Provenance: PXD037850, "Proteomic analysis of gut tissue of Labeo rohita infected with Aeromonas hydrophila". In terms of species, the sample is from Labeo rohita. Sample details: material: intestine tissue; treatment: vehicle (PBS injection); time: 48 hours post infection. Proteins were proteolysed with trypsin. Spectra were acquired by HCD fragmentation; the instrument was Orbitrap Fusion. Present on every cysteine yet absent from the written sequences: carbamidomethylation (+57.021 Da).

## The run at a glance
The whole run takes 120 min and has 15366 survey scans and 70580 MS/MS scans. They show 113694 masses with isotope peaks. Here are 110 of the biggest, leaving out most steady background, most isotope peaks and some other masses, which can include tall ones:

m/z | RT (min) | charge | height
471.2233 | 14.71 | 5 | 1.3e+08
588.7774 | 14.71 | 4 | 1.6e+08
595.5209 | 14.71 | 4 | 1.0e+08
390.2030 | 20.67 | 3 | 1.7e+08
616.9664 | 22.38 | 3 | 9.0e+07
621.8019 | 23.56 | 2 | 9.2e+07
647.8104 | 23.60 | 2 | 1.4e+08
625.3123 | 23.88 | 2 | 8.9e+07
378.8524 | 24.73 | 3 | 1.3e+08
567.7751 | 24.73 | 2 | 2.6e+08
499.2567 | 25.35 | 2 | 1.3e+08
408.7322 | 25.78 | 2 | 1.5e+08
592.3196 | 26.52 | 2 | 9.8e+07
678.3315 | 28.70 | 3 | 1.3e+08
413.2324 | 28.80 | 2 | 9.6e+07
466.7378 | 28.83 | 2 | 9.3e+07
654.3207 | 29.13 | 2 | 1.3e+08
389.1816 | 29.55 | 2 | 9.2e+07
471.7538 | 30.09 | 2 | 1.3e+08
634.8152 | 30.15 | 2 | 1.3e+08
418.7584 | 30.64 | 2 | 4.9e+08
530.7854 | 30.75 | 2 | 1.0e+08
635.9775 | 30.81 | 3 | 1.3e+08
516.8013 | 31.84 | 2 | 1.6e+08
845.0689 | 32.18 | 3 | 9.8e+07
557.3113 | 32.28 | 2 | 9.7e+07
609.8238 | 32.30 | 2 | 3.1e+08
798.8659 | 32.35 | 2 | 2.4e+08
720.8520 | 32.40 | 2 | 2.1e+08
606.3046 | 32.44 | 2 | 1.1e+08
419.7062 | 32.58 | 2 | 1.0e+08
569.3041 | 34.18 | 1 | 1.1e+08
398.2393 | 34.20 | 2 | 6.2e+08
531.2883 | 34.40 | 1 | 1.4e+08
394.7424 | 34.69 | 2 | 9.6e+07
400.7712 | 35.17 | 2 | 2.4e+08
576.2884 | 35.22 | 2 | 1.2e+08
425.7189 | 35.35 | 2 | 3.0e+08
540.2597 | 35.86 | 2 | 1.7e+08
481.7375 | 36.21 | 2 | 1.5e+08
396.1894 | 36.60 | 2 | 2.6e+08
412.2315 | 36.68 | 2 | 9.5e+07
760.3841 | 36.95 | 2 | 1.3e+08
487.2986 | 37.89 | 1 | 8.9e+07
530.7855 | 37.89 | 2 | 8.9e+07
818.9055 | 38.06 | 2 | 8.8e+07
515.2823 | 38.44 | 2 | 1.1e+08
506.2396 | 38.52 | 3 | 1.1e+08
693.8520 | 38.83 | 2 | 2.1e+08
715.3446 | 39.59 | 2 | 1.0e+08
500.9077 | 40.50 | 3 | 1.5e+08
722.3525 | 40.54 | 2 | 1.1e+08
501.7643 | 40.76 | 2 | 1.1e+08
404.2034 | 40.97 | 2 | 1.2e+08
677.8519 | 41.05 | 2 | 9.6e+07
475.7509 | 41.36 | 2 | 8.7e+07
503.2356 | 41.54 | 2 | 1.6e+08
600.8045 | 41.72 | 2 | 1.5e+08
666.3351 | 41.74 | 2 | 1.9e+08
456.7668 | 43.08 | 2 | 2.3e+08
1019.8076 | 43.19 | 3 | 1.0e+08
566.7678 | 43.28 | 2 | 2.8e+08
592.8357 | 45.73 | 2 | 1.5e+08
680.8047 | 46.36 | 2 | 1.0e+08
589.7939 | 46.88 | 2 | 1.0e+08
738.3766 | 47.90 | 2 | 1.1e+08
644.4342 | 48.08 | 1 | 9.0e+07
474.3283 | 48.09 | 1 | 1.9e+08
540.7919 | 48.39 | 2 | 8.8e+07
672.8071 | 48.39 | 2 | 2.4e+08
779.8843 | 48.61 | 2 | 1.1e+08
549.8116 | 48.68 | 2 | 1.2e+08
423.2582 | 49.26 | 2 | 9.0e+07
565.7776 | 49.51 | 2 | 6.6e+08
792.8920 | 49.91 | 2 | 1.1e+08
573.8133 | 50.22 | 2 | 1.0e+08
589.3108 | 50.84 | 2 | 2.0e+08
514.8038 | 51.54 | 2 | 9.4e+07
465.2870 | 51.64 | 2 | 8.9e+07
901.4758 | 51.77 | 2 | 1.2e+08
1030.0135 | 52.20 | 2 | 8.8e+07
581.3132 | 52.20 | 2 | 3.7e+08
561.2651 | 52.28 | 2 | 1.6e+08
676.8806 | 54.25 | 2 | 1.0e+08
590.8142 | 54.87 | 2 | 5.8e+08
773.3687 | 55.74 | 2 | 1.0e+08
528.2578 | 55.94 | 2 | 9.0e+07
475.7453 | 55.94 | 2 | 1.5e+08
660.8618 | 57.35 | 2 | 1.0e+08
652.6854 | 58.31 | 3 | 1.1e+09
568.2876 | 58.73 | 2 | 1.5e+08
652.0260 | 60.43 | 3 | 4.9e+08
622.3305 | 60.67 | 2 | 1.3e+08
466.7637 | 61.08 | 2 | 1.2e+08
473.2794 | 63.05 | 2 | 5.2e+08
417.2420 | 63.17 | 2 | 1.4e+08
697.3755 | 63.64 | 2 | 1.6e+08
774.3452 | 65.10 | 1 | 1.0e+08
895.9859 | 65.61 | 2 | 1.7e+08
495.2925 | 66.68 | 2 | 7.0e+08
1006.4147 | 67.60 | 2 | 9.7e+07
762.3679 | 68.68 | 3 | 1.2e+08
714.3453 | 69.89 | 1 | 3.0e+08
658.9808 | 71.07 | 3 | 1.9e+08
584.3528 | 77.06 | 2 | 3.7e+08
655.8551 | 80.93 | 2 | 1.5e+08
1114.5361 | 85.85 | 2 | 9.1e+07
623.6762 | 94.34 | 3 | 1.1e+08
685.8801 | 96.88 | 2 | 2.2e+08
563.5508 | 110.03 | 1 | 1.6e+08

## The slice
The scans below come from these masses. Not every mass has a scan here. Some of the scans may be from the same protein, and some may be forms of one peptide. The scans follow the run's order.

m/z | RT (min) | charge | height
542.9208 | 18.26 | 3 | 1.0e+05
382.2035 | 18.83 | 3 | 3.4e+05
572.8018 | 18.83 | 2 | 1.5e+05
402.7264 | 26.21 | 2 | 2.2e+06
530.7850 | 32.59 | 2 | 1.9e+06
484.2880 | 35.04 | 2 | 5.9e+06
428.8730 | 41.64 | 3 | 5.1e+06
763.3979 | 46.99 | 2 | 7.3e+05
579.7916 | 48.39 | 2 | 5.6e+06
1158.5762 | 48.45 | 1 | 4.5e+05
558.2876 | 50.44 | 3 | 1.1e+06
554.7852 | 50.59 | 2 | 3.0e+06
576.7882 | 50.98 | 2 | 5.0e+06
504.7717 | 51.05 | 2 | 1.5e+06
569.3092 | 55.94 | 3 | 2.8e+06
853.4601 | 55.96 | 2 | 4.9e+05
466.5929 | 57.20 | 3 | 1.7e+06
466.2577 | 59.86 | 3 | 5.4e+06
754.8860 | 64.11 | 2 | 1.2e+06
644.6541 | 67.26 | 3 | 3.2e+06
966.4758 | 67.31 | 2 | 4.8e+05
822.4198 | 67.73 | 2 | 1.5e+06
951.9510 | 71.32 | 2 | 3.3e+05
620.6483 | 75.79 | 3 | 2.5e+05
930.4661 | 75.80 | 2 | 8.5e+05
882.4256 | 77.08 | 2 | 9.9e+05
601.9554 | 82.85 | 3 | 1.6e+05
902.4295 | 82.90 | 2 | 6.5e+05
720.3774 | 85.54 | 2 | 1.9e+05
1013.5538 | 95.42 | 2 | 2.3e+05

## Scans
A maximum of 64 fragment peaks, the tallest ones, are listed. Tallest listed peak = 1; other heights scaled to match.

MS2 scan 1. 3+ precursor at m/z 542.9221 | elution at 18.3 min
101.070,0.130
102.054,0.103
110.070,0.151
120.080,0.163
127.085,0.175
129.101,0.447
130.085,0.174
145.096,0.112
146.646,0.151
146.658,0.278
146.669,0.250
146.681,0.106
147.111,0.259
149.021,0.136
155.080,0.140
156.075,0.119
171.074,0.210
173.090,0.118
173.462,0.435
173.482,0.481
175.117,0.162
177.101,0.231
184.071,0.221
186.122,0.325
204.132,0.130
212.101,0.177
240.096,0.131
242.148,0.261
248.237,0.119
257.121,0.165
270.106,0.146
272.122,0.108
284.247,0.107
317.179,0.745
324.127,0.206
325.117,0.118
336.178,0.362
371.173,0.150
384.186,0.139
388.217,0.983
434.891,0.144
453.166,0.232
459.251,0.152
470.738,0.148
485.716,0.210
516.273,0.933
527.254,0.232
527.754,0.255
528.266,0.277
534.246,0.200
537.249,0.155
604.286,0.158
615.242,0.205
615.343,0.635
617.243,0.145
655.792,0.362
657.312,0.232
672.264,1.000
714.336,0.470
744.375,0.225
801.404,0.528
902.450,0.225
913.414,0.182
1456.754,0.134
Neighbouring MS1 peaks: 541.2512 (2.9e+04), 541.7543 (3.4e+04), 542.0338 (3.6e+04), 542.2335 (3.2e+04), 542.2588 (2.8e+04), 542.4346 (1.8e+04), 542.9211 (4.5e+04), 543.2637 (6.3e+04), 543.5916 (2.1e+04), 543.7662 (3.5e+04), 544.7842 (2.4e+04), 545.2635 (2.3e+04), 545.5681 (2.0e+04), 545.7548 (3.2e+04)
Plausible peptides: unassigned

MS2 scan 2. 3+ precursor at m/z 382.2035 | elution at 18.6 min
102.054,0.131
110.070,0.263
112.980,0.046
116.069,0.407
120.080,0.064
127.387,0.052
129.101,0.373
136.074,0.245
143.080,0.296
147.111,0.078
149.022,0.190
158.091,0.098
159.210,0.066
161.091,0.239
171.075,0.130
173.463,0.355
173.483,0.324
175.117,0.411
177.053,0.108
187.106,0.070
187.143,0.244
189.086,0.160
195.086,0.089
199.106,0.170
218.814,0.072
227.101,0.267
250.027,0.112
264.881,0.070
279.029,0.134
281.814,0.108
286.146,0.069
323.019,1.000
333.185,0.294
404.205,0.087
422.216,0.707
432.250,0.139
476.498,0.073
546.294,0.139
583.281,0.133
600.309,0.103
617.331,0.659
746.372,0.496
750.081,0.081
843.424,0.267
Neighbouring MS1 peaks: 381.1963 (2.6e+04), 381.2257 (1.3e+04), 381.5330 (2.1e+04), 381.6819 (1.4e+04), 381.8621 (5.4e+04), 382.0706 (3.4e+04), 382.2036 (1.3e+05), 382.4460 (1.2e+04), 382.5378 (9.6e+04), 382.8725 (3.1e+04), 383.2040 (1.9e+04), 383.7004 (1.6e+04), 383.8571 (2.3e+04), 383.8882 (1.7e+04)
Plausible peptides:
1) STLPEANKER (99%)
Protein: Alpha-actinin-4 isoform X2 (ROHU_006210, A0A498MXB9)
Peak labels: [(175.12, "y1 +R"), (432.25, "y3 +KE"), (546.29, "y4 +N"), (617.33, "y5 +A"), (746.37, "y6 +E"), (843.42, "y7 +P"), (422.22, "y7^2"), (281.81, "y7^3"), (189.09, "b2 +ST"), (158.09, "y1-NH3"), (286.15, "y2-H2O"), (600.31, "y5-NH3"), (171.08, "b2-H2O"), (161.09, "a2"), (102.05, "Imm-E")]

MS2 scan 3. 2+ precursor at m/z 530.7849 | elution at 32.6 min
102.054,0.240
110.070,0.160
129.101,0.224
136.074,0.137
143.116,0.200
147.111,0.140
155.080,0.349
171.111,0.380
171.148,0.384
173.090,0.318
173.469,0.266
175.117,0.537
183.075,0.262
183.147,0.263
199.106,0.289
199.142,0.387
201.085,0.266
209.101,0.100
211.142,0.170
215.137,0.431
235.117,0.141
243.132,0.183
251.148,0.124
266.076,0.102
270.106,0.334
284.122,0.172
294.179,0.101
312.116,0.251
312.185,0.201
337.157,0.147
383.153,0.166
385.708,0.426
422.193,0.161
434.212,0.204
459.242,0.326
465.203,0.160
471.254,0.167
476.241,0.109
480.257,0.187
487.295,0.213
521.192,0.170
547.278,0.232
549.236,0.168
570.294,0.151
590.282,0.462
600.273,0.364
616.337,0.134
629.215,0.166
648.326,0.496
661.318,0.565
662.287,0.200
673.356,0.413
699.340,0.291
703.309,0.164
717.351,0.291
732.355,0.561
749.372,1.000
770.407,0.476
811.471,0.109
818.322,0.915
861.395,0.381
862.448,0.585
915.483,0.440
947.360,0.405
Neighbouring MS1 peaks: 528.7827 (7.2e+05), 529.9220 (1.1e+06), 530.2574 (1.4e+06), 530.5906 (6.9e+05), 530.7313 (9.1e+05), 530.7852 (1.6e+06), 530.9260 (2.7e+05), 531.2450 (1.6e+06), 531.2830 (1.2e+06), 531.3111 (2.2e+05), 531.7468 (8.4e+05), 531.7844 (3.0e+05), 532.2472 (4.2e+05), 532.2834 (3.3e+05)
Plausible peptides:
1) TPLTTATAER (99%)
Protein: Laminin subunit beta-4 (ROHU_014038, A0A498N4F2)
Peak labels: [(175.12, "y1 +R"), (476.24, "y4 +TAE"), (547.28, "y5 +A"), (648.33, "y6 +T"), (749.37, "y7 +T"), (862.45, "y8 +L"), (480.26, "y9^2 +P"), (199.11, "b2 +TP"), (312.19, "b3 +L"), (471.25, "y9-H2O^2"), (294.18, "b3-H2O"), (171.11, "a2"), (102.05, "Imm-E")]
Probably co-isolated: DPHAQPGDPGEQAIR/3 at m/z 529.92, with y4 487.30, b5 549.24, y5 616.34, y6 673.36, b7 703.31, y7 770.41

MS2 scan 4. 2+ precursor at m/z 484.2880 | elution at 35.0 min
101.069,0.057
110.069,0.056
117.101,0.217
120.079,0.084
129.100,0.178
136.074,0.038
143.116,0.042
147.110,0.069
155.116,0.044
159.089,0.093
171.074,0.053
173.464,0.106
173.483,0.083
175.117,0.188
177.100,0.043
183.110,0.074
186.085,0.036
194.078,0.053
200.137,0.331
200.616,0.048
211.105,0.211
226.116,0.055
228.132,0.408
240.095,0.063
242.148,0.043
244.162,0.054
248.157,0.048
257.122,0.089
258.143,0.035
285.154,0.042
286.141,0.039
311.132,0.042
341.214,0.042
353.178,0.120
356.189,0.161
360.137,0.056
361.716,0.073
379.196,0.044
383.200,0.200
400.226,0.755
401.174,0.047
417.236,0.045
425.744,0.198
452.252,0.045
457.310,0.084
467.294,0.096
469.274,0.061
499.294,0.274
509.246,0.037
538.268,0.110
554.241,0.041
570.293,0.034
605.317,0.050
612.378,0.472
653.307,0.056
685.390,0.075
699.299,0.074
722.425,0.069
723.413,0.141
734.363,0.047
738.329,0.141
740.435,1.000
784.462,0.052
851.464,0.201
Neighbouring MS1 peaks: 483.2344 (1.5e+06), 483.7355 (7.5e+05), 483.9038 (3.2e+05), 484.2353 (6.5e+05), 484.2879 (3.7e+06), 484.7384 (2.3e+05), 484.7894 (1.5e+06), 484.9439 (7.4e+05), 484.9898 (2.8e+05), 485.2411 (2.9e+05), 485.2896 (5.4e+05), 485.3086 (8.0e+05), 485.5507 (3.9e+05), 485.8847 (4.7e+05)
Plausible peptides:
1) VQQLVPQR (99%)
Protein: Alpha-actinin-4 isoform X2 (ROHU_006210, A0A498MXB9)
Peak labels: [(175.12, "y1 +R"), (400.23, "y3 +PQ"), (499.29, "y4 +V"), (612.38, "y5 +L"), (740.44, "y6 +Q"), (228.13, "b2 +VQ"), (356.19, "b3 +Q"), (469.27, "b4 +L"), (383.20, "y3-NH3"), (723.41, "y6-NH3"), (851.46, "y7-NH3"), (211.11, "b2-NH3"), (200.14, "a2"), (226.12, "int PQ"), (242.15, "int QL"), (257.12, "int QQ"), (341.21, "int QLV"), (101.07, "Imm-Q")]
Probably co-isolated: RDEPSNVVDYEK/3 at m/z 484.23, with y1 147.11, b3 401.17, y4 554.24, y5 653.31, b6 699.30

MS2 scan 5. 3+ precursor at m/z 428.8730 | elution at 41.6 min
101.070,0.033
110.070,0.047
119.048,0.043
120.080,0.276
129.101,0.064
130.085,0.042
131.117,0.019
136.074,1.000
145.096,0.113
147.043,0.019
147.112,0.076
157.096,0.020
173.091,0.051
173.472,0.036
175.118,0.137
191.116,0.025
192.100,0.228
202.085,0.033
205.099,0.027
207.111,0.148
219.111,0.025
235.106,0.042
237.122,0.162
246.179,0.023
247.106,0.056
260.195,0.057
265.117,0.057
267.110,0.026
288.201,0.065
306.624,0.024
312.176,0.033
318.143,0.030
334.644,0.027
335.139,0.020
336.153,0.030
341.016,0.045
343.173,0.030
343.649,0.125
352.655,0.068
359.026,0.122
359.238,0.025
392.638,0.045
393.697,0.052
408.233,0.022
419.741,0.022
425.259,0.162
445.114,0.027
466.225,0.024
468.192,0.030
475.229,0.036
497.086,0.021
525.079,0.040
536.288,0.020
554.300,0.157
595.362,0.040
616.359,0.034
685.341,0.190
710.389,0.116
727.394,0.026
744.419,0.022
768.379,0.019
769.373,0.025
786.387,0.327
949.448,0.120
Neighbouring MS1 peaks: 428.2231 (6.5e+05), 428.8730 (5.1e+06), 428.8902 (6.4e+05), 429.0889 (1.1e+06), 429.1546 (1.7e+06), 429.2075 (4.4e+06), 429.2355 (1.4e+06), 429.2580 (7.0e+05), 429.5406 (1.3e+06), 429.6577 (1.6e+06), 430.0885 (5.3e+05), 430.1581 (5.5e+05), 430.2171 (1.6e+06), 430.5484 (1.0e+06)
Plausible peptides:
1) YTAYTMEHLR (99%)
Protein: Alpha-actinin-4 isoform X2 (ROHU_006210, A0A498MXB9)
Peak labels: [(175.12, "y1 +R"), (288.20, "y2 +L"), (425.26, "y3 +H"), (554.30, "y4 +E"), (685.34, "y5 +M"), (343.17, "y5^2"), (786.39, "y6 +T"), (393.70, "y6^2"), (949.45, "y7 +Y"), (475.23, "y7^2"), (265.12, "b2 +YT"), (336.15, "b3 +A"), (408.23, "y3-NH3"), (536.29, "y4-H2O"), (768.38, "y6-H2O"), (466.23, "y7-H2O^2"), (247.11, "b2-H2O"), (318.14, "b3-H2O"), (237.12, "a2"), (145.10, "int TA-CO"), (173.09, "int TA"), (207.11, "int AY-CO"), (235.11, "int AY"), (110.07, "Imm-H"), (136.07, "Imm-Y")]

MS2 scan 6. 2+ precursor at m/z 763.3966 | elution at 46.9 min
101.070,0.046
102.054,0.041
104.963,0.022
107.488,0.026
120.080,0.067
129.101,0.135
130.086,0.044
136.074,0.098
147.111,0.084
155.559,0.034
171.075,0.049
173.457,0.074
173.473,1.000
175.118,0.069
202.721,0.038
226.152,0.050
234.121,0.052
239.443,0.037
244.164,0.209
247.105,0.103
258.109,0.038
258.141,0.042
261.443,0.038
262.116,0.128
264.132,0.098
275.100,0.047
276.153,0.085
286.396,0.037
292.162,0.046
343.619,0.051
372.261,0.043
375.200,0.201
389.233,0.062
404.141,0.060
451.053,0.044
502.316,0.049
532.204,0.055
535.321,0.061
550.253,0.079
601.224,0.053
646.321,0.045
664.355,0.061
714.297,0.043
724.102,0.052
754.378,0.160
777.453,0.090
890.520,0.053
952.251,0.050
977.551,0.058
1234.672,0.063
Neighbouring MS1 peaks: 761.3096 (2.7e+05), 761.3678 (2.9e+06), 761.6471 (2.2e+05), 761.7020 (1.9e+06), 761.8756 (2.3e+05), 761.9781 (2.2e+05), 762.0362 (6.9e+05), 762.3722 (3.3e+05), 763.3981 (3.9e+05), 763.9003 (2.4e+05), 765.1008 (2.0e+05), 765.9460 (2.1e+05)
Plausible peptides:
1) QYEQSIIEYKPK (99%)
Protein: Alpha-actinin-4 isoform X2 (ROHU_006210, A0A498MXB9)
Peak labels: [(147.11, "y1 +K"), (244.16, "y2 +P"), (372.26, "y3 +K"), (535.32, "y4 +Y"), (664.36, "y5 +E"), (777.45, "y6 +I"), (389.23, "y6^2"), (890.52, "y7 +I"), (977.55, "y8 +S"), (1234.67, "y10 +EQ"), (129.10, "y1-H2O"), (130.09, "y1-NH3"), (226.15, "y2-H2O"), (275.10, "b2-NH3"), (404.14, "b3-NH3"), (532.20, "b4-NH3"), (101.07, "a1"), (264.13, "a2"), (754.38, "p-H2O^2"), (102.05, "Imm-E"), (136.07, "Imm-Y")]

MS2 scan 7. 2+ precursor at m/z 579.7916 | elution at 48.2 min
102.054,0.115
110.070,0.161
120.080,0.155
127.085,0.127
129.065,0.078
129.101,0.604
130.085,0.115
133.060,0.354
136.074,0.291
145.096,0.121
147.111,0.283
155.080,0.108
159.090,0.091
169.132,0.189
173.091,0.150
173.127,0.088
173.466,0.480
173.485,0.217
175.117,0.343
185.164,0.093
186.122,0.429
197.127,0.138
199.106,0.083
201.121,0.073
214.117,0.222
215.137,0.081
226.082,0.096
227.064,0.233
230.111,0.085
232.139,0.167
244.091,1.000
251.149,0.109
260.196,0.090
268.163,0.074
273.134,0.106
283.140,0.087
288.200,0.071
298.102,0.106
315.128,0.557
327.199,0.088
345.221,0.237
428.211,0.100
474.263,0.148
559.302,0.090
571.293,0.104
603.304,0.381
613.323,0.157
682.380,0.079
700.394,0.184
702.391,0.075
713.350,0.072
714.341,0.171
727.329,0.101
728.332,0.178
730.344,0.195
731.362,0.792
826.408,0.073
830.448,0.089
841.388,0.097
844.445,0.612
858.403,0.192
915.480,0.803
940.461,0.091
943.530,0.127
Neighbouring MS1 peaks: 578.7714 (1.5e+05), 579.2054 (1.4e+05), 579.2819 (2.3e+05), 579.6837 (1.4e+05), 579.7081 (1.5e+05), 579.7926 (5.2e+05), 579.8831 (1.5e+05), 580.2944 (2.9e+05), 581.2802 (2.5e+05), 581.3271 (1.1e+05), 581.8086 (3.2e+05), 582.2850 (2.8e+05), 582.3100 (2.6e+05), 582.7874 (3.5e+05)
Plausible peptides:
1) DQALQEELGR (99%)
Protein: Alpha-actinin-4 isoform X2 (ROHU_006210, A0A498MXB9)
Peak labels: [(175.12, "y1 +R"), (232.14, "y2 +G"), (345.22, "y3 +L"), (474.26, "y4 +E"), (603.30, "y5 +E"), (731.36, "y6 +Q"), (844.45, "y7 +L"), (915.48, "y8 +A"), (244.09, "b2 +DQ"), (315.13, "b3 +A"), (428.21, "b4 +L"), (713.35, "y6-H2O"), (714.34, "y6-NH3"), (226.08, "b2-H2O"), (227.06, "b2-NH3"), (298.10, "b3-NH3"), (102.05, "Imm-E")]

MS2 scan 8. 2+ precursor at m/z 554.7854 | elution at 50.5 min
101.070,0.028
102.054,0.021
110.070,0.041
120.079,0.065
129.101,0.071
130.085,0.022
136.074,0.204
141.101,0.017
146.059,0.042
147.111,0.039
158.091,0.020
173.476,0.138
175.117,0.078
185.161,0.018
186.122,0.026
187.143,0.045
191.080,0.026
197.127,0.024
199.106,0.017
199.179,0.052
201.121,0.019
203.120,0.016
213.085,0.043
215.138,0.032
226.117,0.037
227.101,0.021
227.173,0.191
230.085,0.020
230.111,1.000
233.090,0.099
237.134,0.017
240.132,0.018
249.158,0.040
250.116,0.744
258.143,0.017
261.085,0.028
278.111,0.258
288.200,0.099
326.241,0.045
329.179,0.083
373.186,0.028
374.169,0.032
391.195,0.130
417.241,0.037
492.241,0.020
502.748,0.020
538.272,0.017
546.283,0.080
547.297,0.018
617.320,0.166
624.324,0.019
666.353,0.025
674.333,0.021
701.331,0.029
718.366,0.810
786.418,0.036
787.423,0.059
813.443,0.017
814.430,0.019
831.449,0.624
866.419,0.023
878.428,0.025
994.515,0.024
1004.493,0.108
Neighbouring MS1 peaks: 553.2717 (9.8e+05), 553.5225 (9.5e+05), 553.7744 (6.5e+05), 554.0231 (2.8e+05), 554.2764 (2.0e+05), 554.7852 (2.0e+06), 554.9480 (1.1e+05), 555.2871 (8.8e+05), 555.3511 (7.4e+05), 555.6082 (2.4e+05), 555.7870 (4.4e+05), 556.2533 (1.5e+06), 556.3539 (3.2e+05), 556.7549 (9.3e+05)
Plausible peptides:
1) NYITAEELR (99%)
Protein: Alpha-actinin-4 isoform X2 (ROHU_006210, A0A498MXB9)
Peak labels: [(175.12, "y1 +R"), (288.20, "y2 +L"), (417.24, "y3 +E"), (546.28, "y4 +E"), (617.32, "y5 +A"), (718.37, "y6 +T"), (831.45, "y7 +I"), (994.52, "y8 +Y"), (278.11, "b2 +NY"), (391.20, "b3 +I"), (492.24, "b4 +T"), (158.09, "y1-NH3"), (813.44, "y7-H2O"), (814.43, "y7-NH3"), (261.09, "b2-NH3"), (373.19, "b3-H2O"), (374.17, "b3-NH3"), (250.12, "a2"), (187.14, "int IT-CO"), (197.13, "int IT-H2O"), (215.14, "int IT"), (102.05, "Imm-E"), (136.07, "Imm-Y")]

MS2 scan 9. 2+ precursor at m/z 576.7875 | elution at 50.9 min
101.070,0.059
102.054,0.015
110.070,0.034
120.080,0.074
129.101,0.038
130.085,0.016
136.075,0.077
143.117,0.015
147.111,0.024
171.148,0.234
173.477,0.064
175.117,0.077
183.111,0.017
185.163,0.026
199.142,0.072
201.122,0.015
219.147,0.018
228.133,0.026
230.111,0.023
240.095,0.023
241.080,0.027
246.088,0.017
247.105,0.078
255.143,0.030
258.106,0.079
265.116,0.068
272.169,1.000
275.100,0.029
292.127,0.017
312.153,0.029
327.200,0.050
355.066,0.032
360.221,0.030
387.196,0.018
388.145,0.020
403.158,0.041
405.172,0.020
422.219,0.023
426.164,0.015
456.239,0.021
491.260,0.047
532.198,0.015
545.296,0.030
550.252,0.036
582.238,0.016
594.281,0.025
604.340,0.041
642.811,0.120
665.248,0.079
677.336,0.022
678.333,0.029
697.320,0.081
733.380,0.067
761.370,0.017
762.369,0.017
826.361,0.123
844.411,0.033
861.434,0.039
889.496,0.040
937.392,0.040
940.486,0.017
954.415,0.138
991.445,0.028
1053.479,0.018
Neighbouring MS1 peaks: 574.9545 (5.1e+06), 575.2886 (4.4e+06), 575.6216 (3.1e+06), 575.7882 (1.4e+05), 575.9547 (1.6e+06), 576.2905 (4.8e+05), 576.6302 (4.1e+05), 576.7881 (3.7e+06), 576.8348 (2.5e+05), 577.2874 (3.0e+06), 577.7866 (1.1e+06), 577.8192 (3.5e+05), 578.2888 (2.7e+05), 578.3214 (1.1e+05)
Plausible peptides:
1) VVQEFYDPR (99%)
Protein: rhomboid protease (ROHU_017194, A0A498NGY9)
Peak labels: [(175.12, "y1 +R"), (272.17, "y2 +P"), (387.20, "y3 +D"), (550.25, "y4 +Y"), (697.32, "y5 +F"), (826.36, "y6 +E"), (954.42, "y7 +Q"), (1053.48, "y8 +V"), (199.14, "b2 +VV"), (327.20, "b3 +Q"), (456.24, "b4 +E"), (255.14, "y2-NH3"), (405.17, "y6-NH3^2"), (937.39, "y7-NH3"), (171.15, "a2"), (228.13, "int VQ"), (230.11, "int QE-CO"), (240.10, "int QE-H2O"), (258.11, "int QE"), (426.16, "int FYD"), (101.07, "Imm-Q"), (102.05, "Imm-E"), (120.08, "Imm-F"), (136.08, "Imm-Y")]
Probably co-isolated: EYQELMNVK/2 at m/z 577.28, with y1 147.11, y3 360.22, y4 491.26, y5 604.34, y6 733.38, y7 861.43

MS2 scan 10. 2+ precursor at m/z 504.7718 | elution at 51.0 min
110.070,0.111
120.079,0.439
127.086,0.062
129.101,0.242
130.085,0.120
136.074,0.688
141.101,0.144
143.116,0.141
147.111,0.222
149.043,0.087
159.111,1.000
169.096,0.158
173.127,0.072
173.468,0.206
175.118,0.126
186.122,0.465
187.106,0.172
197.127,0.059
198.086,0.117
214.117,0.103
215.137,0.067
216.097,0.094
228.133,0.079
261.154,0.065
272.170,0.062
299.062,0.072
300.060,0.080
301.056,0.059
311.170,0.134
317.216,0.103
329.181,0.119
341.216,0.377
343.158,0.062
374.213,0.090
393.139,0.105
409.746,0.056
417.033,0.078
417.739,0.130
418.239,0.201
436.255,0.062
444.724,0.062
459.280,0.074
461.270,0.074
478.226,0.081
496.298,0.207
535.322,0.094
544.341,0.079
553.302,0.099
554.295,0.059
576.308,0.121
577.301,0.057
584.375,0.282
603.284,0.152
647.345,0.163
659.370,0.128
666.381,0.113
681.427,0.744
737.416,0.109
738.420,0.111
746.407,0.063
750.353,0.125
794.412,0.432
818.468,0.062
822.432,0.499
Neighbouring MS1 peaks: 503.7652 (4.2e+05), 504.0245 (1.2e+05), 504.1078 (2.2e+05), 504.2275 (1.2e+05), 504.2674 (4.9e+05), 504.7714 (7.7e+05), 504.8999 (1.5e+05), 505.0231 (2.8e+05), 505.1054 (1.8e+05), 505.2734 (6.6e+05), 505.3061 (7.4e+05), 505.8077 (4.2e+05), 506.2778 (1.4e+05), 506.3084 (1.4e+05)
Plausible peptides:
1) SVYDNLVAK (85%)
Protein: ATP-citrate synthase (ROHU_029292, A0A498LWG6)
Peak labels: [(147.11, "y1 +K"), (317.22, "y3 +VA"), (544.34, "y5 +NL"), (659.37, "y6 +D"), (822.43, "y7 +Y"), (187.11, "b2 +SV"), (129.10, "y1-H2O"), (130.09, "y1-NH3"), (169.10, "b2-H2O"), (159.11, "a2"), (343.16, "int DNL"), (393.14, "int YDN"), (136.07, "Imm-Y")]

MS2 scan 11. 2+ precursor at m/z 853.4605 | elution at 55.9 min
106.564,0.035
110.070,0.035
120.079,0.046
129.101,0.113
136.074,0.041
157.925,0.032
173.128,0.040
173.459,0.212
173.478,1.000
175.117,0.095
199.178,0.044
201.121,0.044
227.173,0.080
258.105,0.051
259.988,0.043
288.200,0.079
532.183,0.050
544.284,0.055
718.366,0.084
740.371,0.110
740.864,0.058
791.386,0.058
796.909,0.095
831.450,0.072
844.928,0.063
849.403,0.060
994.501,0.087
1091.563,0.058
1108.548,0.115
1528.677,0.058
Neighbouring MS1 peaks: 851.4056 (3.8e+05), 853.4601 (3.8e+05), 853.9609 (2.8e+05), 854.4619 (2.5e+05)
Against scan 8, this peptide measures about 597.35 Da heavier. Recurring here: that scan's y1, y2, y6 and y7.
Plausible peptides:
1) ILAGDKNYITAEELR (99%)
Protein: Alpha-actinin-4 isoform X2 (ROHU_006210, A0A498MXB9)
Peak labels: [(175.12, "y1 +R"), (288.20, "y2 +L"), (718.37, "y6"), (831.45, "y7 +I"), (1108.55, "y9 +NY"), (740.37, "y13^2"), (796.91, "y14^2 +L"), (227.17, "b2 +IL"), (199.18, "a2"), (136.07, "Imm-Y")]

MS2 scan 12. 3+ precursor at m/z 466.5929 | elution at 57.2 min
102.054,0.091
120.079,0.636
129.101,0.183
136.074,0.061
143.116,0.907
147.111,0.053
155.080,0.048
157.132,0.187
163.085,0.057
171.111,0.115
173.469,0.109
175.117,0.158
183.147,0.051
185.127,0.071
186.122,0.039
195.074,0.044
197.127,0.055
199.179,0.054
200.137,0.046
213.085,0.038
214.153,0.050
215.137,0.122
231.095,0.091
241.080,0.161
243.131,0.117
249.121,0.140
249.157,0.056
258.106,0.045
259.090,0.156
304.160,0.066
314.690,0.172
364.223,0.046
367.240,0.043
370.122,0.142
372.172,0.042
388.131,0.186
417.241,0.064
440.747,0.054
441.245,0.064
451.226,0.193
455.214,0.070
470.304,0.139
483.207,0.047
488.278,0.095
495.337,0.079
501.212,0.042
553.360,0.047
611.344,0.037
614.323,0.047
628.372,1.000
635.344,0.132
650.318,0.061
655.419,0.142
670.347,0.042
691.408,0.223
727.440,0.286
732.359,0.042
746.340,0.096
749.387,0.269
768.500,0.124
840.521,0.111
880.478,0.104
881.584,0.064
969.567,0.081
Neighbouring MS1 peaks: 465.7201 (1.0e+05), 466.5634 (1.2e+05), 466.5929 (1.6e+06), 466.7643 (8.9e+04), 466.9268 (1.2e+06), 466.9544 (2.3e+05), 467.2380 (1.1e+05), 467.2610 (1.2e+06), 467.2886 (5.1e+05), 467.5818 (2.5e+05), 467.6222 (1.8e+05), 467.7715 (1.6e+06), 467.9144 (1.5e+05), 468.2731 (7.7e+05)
Plausible peptides:
1) GIEEEIVPLRKD (90%)
Protein: Proteasome subunit beta (ROHU_020183, A0A498N6J0)
Peak labels: [(628.37, "y5"), (314.69, "y5^2"), (727.44, "y6 +V"), (364.22, "y6^2"), (840.52, "y7 +I"), (969.57, "y8 +E"), (614.32, "y10^2 +EE"), (171.11, "b2 +GI"), (611.34, "y5-NH3"), (143.12, "a2"), (367.24, "int PLR"), (370.12, "int EEE-H2O"), (372.17, "int IEE"), (388.13, "int EEE"), (495.34, "int PLRK"), (501.21, "int IEEE"), (102.05, "Imm-E")]

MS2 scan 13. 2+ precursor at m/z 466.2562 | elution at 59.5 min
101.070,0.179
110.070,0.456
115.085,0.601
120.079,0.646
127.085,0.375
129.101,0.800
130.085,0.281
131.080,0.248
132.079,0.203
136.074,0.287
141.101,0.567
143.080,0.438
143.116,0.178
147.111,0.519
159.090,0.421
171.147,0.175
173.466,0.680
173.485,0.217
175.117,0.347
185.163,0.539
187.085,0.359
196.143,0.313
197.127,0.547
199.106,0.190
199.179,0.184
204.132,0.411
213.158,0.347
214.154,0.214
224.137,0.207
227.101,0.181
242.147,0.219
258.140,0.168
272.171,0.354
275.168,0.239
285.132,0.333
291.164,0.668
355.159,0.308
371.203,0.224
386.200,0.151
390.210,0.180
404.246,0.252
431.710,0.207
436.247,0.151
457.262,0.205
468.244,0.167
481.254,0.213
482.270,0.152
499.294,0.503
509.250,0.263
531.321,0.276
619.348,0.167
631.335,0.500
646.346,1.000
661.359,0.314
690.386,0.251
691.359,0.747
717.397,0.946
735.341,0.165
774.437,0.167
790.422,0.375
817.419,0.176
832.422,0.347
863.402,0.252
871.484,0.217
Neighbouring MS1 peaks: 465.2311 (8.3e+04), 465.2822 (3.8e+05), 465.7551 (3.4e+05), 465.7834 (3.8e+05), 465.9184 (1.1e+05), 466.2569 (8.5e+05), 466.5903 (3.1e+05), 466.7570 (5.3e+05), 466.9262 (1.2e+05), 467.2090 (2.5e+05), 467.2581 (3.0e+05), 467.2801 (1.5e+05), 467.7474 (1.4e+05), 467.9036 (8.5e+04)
Plausible peptides: unknown

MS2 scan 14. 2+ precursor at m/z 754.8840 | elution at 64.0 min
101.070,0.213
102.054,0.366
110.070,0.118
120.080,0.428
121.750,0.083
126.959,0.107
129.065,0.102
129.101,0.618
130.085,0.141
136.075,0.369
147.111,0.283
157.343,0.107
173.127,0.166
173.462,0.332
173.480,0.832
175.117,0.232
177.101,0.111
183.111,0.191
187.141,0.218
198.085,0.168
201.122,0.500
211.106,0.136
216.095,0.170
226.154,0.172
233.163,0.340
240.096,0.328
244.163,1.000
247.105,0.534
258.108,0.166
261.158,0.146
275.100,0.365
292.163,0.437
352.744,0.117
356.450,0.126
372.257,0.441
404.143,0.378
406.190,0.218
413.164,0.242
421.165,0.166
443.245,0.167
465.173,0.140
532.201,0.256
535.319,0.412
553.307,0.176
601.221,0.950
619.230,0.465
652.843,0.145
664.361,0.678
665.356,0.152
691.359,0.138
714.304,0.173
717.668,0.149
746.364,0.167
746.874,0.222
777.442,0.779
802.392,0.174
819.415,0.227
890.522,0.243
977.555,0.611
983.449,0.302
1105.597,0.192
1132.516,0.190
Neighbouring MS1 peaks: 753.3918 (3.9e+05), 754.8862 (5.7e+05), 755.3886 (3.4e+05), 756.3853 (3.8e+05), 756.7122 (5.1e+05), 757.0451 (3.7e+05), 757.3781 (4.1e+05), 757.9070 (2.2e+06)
Against scan 6, this peptide measures about 17.03 Da lighter. The peaks in common include that scan's y1, y2, y3, y4, y5, y6, y7 and y8.
Plausible peptides:
1) [-17.0265]-QYEQSIIEYKPK (99%)
Protein: Alpha-actinin-4 isoform X2 (ROHU_006210, A0A498MXB9)
Peak labels: [(147.11, "y1 +K"), (244.16, "y2 +P"), (372.26, "y3 +K"), (535.32, "y4 +Y"), (664.36, "y5 +E"), (777.44, "y6 +I"), (890.52, "y7 +I"), (977.56, "y8 +S"), (553.31, "y9^2 +Q"), (275.10, "b2 +[-17.0265]-QY"), (404.14, "b3 +E"), (532.20, "b4 +Q"), (619.23, "b5 +S"), (129.10, "y1-H2O"), (130.09, "y1-NH3"), (226.15, "y2-H2O"), (601.22, "b5-H2O"), (714.30, "b6-H2O"), (247.11, "a2"), (746.36, "p-NH3^2"), (173.13, "int SI-CO"), (183.11, "int SI-H2O"), (198.09, "int QS-H2O"), (201.12, "int SI"), (216.10, "int QS"), (240.10, "int EQ-H2O"), (258.11, "int EQ"), (292.16, "int YK"), (421.17, "int YEQ"), (443.25, "int SIIE"), (101.07, "Imm-Q"), (102.05, "Imm-E"), (136.08, "Imm-Y")]

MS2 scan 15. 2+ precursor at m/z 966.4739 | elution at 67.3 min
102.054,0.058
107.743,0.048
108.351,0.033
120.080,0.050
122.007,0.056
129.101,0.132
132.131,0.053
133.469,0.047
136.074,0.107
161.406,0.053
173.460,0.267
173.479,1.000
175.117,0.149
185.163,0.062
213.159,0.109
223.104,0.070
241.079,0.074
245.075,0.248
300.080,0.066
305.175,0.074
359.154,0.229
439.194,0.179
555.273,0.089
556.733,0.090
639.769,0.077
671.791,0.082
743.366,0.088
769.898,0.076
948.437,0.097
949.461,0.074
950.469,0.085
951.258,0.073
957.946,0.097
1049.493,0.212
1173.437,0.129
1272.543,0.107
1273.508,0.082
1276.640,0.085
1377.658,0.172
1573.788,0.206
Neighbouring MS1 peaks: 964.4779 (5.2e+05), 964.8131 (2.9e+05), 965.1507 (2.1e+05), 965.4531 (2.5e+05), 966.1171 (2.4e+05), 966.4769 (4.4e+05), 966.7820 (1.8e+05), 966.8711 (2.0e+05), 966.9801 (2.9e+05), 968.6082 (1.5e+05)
Plausible peptides:
1) KDDPVTNLNNAFEVAER (90%)
Protein: Alpha-actinin-4 isoform X2 (ROHU_006210, A0A498MXB9)
Peak labels: [(175.12, "y1 +R"), (1049.49, "y9"), (1377.66, "y12 +TNL"), (1573.79, "y14 +PV"), (359.15, "b3 +KDD"), (555.27, "b5 +PV"), (957.95, "p-NH3^2"), (102.05, "Imm-E"), (120.08, "Imm-F")]

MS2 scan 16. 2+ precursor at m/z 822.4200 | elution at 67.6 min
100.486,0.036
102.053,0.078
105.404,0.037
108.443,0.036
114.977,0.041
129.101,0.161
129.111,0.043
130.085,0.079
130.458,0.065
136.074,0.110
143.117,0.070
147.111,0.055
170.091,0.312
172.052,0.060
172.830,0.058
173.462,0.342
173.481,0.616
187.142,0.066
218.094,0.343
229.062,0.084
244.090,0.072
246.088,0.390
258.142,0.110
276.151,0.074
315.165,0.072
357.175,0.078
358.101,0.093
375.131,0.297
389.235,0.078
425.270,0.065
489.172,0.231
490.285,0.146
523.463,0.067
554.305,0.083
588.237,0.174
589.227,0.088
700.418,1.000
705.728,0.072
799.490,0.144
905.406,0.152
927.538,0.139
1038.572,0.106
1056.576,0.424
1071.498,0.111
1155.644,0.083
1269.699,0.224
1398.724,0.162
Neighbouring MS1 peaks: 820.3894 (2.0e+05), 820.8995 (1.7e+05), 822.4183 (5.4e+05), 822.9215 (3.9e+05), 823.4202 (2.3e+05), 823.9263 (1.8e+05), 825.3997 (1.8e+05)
Plausible peptides:
1) NMENVEQVPLTLEK (99%)
Protein: Proteasome subunit beta (ROHU_020183, A0A498N6J0)
Peak labels: [(147.11, "y1 +K"), (276.15, "y2 +E"), (389.24, "y3 +L"), (490.29, "y4 +T"), (700.42, "y6 +PL"), (799.49, "y7 +V"), (927.54, "y8 +Q"), (1056.58, "y9 +E"), (1155.64, "y10 +V"), (1269.70, "y11 +N"), (1398.72, "y12 +E"), (246.09, "b2 +NM"), (375.13, "b3 +E"), (489.17, "b4 +N"), (588.24, "b5 +V"), (129.10, "y1-H2O"), (130.09, "y1-NH3"), (258.14, "y2-H2O"), (1038.57, "y9-H2O"), (229.06, "b2-NH3"), (358.10, "b3-NH3"), (218.09, "a2"), (244.09, "int EN"), (357.18, "int VEQ"), (425.27, "int PLTL"), (102.05, "Imm-E")]

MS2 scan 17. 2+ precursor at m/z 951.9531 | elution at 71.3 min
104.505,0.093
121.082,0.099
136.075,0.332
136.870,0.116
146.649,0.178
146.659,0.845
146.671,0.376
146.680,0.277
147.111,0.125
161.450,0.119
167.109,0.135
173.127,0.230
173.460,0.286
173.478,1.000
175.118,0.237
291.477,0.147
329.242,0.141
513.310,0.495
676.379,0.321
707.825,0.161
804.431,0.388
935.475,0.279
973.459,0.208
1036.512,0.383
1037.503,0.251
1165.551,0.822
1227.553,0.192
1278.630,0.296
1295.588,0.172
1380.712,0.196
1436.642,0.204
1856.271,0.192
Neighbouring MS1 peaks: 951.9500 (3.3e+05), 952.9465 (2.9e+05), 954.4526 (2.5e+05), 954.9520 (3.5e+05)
Plausible peptides:
1) SAYDSTIETMQYPQIR (99%)
Protein: ATP-citrate synthase (ROHU_029292, A0A498LWG6)
Peak labels: [(175.12, "y1 +R"), (513.31, "y4 +PQI"), (676.38, "y5 +Y"), (804.43, "y6 +Q"), (935.48, "y7 +M"), (1036.51, "y8 +T"), (1165.55, "y9 +E"), (1278.63, "y10 +I"), (136.08, "Imm-Y")]

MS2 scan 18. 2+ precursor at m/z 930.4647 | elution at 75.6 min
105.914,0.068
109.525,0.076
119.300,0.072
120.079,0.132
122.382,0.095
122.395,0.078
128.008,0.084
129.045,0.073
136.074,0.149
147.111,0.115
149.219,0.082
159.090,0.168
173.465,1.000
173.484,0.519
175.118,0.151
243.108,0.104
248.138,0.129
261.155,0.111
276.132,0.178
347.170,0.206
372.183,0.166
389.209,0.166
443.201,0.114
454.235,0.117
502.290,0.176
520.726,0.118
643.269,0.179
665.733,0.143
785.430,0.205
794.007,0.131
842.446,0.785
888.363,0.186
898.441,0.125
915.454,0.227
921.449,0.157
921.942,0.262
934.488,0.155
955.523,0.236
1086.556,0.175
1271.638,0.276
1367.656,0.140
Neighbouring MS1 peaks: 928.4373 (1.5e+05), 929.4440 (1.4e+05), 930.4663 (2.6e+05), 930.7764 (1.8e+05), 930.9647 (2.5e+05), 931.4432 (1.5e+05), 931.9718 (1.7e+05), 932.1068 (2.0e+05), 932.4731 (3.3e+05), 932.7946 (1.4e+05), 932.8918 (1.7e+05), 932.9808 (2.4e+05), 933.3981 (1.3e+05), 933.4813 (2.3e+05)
Plausible peptides:
1) QFANQANMIGPWIQNK (99%)
Protein: Alpha-actinin-4 isoform X2 (ROHU_006210, A0A498MXB9)
Peak labels: [(147.11, "y1 +K"), (261.16, "y2 +N"), (389.21, "y3 +Q"), (502.29, "y4 +I"), (785.43, "y6 +PW"), (842.45, "y7 +G"), (955.52, "y8 +I"), (1086.56, "y9 +M"), (1271.64, "y11 +AN"), (276.13, "b2 +QF"), (347.17, "b3 +A"), (372.18, "y3-NH3"), (443.20, "b4-H2O"), (643.27, "b6-NH3"), (888.36, "b8-NH3"), (248.14, "a2"), (921.45, "p-H2O^2"), (921.94, "p-NH3^2"), (243.11, "int NQ"), (120.08, "Imm-F"), (159.09, "Imm-W")]

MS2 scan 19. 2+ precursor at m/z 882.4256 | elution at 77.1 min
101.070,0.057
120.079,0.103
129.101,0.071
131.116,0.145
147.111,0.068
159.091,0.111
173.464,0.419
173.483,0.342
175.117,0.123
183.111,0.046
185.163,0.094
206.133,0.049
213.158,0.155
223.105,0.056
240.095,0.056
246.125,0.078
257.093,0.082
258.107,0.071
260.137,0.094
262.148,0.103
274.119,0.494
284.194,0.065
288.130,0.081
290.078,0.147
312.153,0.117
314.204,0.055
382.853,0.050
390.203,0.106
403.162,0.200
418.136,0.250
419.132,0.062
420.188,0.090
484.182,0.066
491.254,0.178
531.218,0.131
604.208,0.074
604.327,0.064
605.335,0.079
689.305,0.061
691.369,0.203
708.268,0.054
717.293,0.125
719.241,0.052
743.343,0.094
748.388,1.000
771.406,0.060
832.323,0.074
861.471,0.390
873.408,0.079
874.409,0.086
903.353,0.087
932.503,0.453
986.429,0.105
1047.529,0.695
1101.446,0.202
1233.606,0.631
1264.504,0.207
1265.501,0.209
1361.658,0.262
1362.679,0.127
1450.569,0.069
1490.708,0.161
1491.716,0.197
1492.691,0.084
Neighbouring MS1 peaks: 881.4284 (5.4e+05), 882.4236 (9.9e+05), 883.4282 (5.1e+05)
Plausible peptides:
1) ICEQWDALGSLTQSR (99%)
Protein: Alpha-actinin-4 isoform X2 (ROHU_006210, A0A498MXB9)
Peak labels: [(175.12, "y1 +R"), (262.15, "y2 +S"), (390.20, "y3 +Q"), (491.25, "y4 +T"), (604.33, "y5 +L"), (691.37, "y6 +S"), (748.39, "y7 +G"), (861.47, "y8 +L"), (932.50, "y9 +A"), (1047.53, "y10 +D"), (1233.61, "y11 +W"), (1361.66, "y12 +Q"), (1490.71, "y13 +E"), (274.12, "b2 +IC"), (403.16, "b3 +E"), (531.22, "b4 +Q"), (717.29, "b5 +W"), (832.32, "b6 +D"), (903.35, "b7 +A"), (246.13, "a2"), (689.31, "a5"), (873.41, "p-H2O^2"), (240.10, "int EQ-H2O"), (258.11, "int EQ"), (290.08, "int CE"), (418.14, "int CEQ"), (604.21, "int CEQW"), (101.07, "Imm-Q"), (159.09, "Imm-W"), (1491.72, "y13 isotope")]
Probably co-isolated: LVTWYDNEFGYSNR/2 at m/z 882.41, with b2 213.16, b3 314.20, y6 743.34, y8 986.43, y9 1101.45, y10 1264.50

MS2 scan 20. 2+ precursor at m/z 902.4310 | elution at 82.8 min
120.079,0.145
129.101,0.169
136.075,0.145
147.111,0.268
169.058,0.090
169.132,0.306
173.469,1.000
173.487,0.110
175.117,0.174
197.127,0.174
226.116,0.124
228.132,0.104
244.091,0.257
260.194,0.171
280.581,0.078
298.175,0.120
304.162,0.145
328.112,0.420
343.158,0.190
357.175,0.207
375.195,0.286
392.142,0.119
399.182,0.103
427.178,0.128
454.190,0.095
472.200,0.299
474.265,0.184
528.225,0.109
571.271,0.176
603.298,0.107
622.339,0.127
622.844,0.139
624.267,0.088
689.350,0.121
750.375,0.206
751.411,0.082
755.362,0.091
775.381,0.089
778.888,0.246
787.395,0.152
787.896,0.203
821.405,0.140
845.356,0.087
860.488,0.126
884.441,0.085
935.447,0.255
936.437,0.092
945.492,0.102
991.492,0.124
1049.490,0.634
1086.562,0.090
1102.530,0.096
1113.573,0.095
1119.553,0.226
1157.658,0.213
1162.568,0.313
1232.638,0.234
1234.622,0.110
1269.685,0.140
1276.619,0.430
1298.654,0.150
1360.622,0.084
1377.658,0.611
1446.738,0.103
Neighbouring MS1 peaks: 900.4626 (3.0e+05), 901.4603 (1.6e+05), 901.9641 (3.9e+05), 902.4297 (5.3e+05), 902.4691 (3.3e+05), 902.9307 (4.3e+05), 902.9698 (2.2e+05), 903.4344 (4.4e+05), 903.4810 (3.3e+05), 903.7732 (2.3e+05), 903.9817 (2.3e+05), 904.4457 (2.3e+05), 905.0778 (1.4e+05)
Relative to scan 15, this peptide measures about 128.09 Da lighter. Shared peaks include that scan's y1, y9 and y12. Moved by the same mass: that scan's b5 to 427.18 (b4 here).
Plausible peptides:
1) DDPVTNLNNAFEVAER (99%)
Protein: Alpha-actinin-4 isoform X2 (ROHU_006210, A0A498MXB9)
Peak labels: [(175.12, "y1 +R"), (304.16, "y2 +E"), (375.20, "y3 +A"), (474.27, "y4 +V"), (603.30, "y5 +E"), (750.38, "y6 +F"), (821.41, "y7 +A"), (935.45, "y8 +N"), (1049.49, "y9 +N"), (1162.57, "y10 +L"), (1276.62, "y11 +N"), (1377.66, "y12 +T"), (787.40, "y14^2 +PV"), (328.11, "b3 +DDP"), (427.18, "b4 +V"), (528.23, "b5 +T"), (755.36, "b7 +NL"), (1360.62, "y12-NH3"), (778.89, "y14-NH3^2"), (624.27, "b6-H2O"), (399.18, "a4"), (169.13, "int PV-CO"), (197.13, "int PV"), (228.13, "int NL"), (298.18, "int PVT"), (120.08, "Imm-F"), (787.90, "y14^2 isotope")]

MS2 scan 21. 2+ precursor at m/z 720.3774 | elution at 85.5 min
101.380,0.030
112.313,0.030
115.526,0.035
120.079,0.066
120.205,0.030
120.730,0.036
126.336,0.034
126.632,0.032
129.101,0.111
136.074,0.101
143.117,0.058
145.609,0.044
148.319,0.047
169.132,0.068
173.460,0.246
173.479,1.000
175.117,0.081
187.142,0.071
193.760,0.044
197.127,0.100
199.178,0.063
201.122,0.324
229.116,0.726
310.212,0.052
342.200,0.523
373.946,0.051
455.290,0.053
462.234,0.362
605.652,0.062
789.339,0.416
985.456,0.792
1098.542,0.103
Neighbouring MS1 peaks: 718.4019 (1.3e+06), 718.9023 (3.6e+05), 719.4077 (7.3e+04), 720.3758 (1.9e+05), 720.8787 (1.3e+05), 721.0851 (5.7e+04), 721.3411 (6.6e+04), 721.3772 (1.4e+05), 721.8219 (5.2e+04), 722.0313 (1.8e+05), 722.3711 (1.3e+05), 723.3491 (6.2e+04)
Plausible peptides:
1) DLLLPVPDDPSMK (90%)
Protein: Laminin subunit beta-4 (ROHU_014038, A0A498N4F2)
Peak labels: [(462.23, "y4"), (789.34, "y7 +PDD"), (985.46, "y9 +PV"), (1098.54, "y10 +L"), (229.12, "b2 +DL"), (342.20, "b3 +L"), (129.10, "y1-H2O"), (201.12, "a2"), (169.13, "int PV-CO"), (197.13, "int PV"), (310.21, "int LPV")]

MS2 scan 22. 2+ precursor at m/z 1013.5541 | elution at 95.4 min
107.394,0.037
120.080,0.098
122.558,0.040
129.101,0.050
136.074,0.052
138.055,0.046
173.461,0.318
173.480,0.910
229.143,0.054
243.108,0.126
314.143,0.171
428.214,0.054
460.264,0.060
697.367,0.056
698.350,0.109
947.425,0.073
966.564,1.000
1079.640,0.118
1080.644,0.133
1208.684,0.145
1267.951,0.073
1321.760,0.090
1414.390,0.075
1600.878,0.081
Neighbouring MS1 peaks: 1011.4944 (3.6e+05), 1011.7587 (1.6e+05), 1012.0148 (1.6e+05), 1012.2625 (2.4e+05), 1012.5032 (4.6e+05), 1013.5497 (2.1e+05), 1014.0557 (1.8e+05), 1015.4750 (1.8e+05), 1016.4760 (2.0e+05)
Plausible peptides:
1) NQALDYLEIPPALTAAGIR (90%)
Protein: Alpha-actinin-4 isoform X2 (ROHU_006210, A0A498MXB9)
Peak labels: [(966.56, "y10"), (1079.64, "y11 +I"), (1208.68, "y12 +E"), (1321.76, "y13 +L"), (243.11, "b2 +NQ"), (314.14, "b3 +A"), (947.43, "b8"), (136.07, "Imm-Y"), (1080.64, "y11 isotope")]

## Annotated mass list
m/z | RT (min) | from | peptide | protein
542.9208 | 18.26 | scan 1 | unknown | -
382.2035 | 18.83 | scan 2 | STLPEANKER | Alpha-actinin-4 isoform X2 (A0A498MXB9)
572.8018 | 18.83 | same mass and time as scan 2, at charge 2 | STLPEANKER | Alpha-actinin-4 isoform X2 (A0A498MXB9)
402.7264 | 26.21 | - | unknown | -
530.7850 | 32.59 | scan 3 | TPLTTATAER | Laminin subunit beta-4 (A0A498N4F2)
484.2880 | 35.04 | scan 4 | VQQLVPQR | Alpha-actinin-4 isoform X2 (A0A498MXB9)
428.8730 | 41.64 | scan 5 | YTAYTMEHLR | Alpha-actinin-4 isoform X2 (A0A498MXB9)
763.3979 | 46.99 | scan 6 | QYEQSIIEYKPK | Alpha-actinin-4 isoform X2 (A0A498MXB9)
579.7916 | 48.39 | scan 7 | DQALQEELGR | Alpha-actinin-4 isoform X2 (A0A498MXB9)
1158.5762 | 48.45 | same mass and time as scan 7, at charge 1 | DQALQEELGR | Alpha-actinin-4 isoform X2 (A0A498MXB9)
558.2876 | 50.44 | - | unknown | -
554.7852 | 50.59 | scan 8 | NYITAEELR | Alpha-actinin-4 isoform X2 (A0A498MXB9)
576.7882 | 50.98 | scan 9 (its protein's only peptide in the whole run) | VVQEFYDPR | rhomboid protease (A0A498NGY9) (rests on one peptide)
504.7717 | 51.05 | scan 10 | SVYDNLVAK | ATP-citrate synthase (A0A498LWG6)
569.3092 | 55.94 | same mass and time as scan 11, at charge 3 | ILAGDKNYITAEELR | Alpha-actinin-4 isoform X2 (A0A498MXB9)
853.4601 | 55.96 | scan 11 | ILAGDKNYITAEELR | Alpha-actinin-4 isoform X2 (A0A498MXB9)
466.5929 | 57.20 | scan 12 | GIEEEIVPLRKD | Proteasome subunit beta (A0A498N6J0)
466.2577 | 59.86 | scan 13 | unknown | -
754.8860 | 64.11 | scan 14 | [-17.0265]-QYEQSIIEYKPK | Alpha-actinin-4 isoform X2 (A0A498MXB9)
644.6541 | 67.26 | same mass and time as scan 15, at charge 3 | KDDPVTNLNNAFEVAER | Alpha-actinin-4 isoform X2 (A0A498MXB9)
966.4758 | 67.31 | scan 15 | KDDPVTNLNNAFEVAER | Alpha-actinin-4 isoform X2 (A0A498MXB9)
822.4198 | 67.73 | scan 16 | NMENVEQVPLTLEK | Proteasome subunit beta (A0A498N6J0)
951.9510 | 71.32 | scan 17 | SAYDSTIETMQYPQIR | ATP-citrate synthase (A0A498LWG6)
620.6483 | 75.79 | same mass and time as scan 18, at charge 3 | QFANQANMIGPWIQNK | Alpha-actinin-4 isoform X2 (A0A498MXB9)
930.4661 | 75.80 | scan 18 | QFANQANMIGPWIQNK | Alpha-actinin-4 isoform X2 (A0A498MXB9)
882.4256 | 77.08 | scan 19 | ICEQWDALGSLTQSR | Alpha-actinin-4 isoform X2 (A0A498MXB9)
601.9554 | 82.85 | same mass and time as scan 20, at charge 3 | DDPVTNLNNAFEVAER | Alpha-actinin-4 isoform X2 (A0A498MXB9)
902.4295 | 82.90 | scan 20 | DDPVTNLNNAFEVAER | Alpha-actinin-4 isoform X2 (A0A498MXB9)
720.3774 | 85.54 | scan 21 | DLLLPVPDDPSMK | Laminin subunit beta-4 (A0A498N4F2)
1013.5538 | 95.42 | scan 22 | NQALDYLEIPPALTAAGIR | Alpha-actinin-4 isoform X2 (A0A498MXB9)

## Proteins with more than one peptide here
- Scans 2, 4, 5, 6, 7, 8, 11, 14, 15, 18, 19, 20 and 22: 12 peptides of Alpha-actinin-4 isoform X2 (ROHU_006210, A0A498MXB9). These scans cover residues 255-273, 547-563, 828-842, 905-914, 956-973, 983-998, 1022-1033, 1054-1063 and 1157-1171 of its 1214 residues.
- Scans 3 and 21: 2 peptides of Laminin subunit beta-4 (ROHU_014038, A0A498N4F2). These scans cover residues 126-135 and 262-274 of its 1567 residues.
- Scans 10 and 17: 2 peptides of ATP-citrate synthase (ROHU_029292, A0A498LWG6). These scans cover residues 551-566 and 773-781 of its 1075 residues.
- Scans 12 and 16: 2 peptides of Proteasome subunit beta (ROHU_020183, A0A498N6J0). These scans cover residues 181-194 and 226-237 of its 237 residues.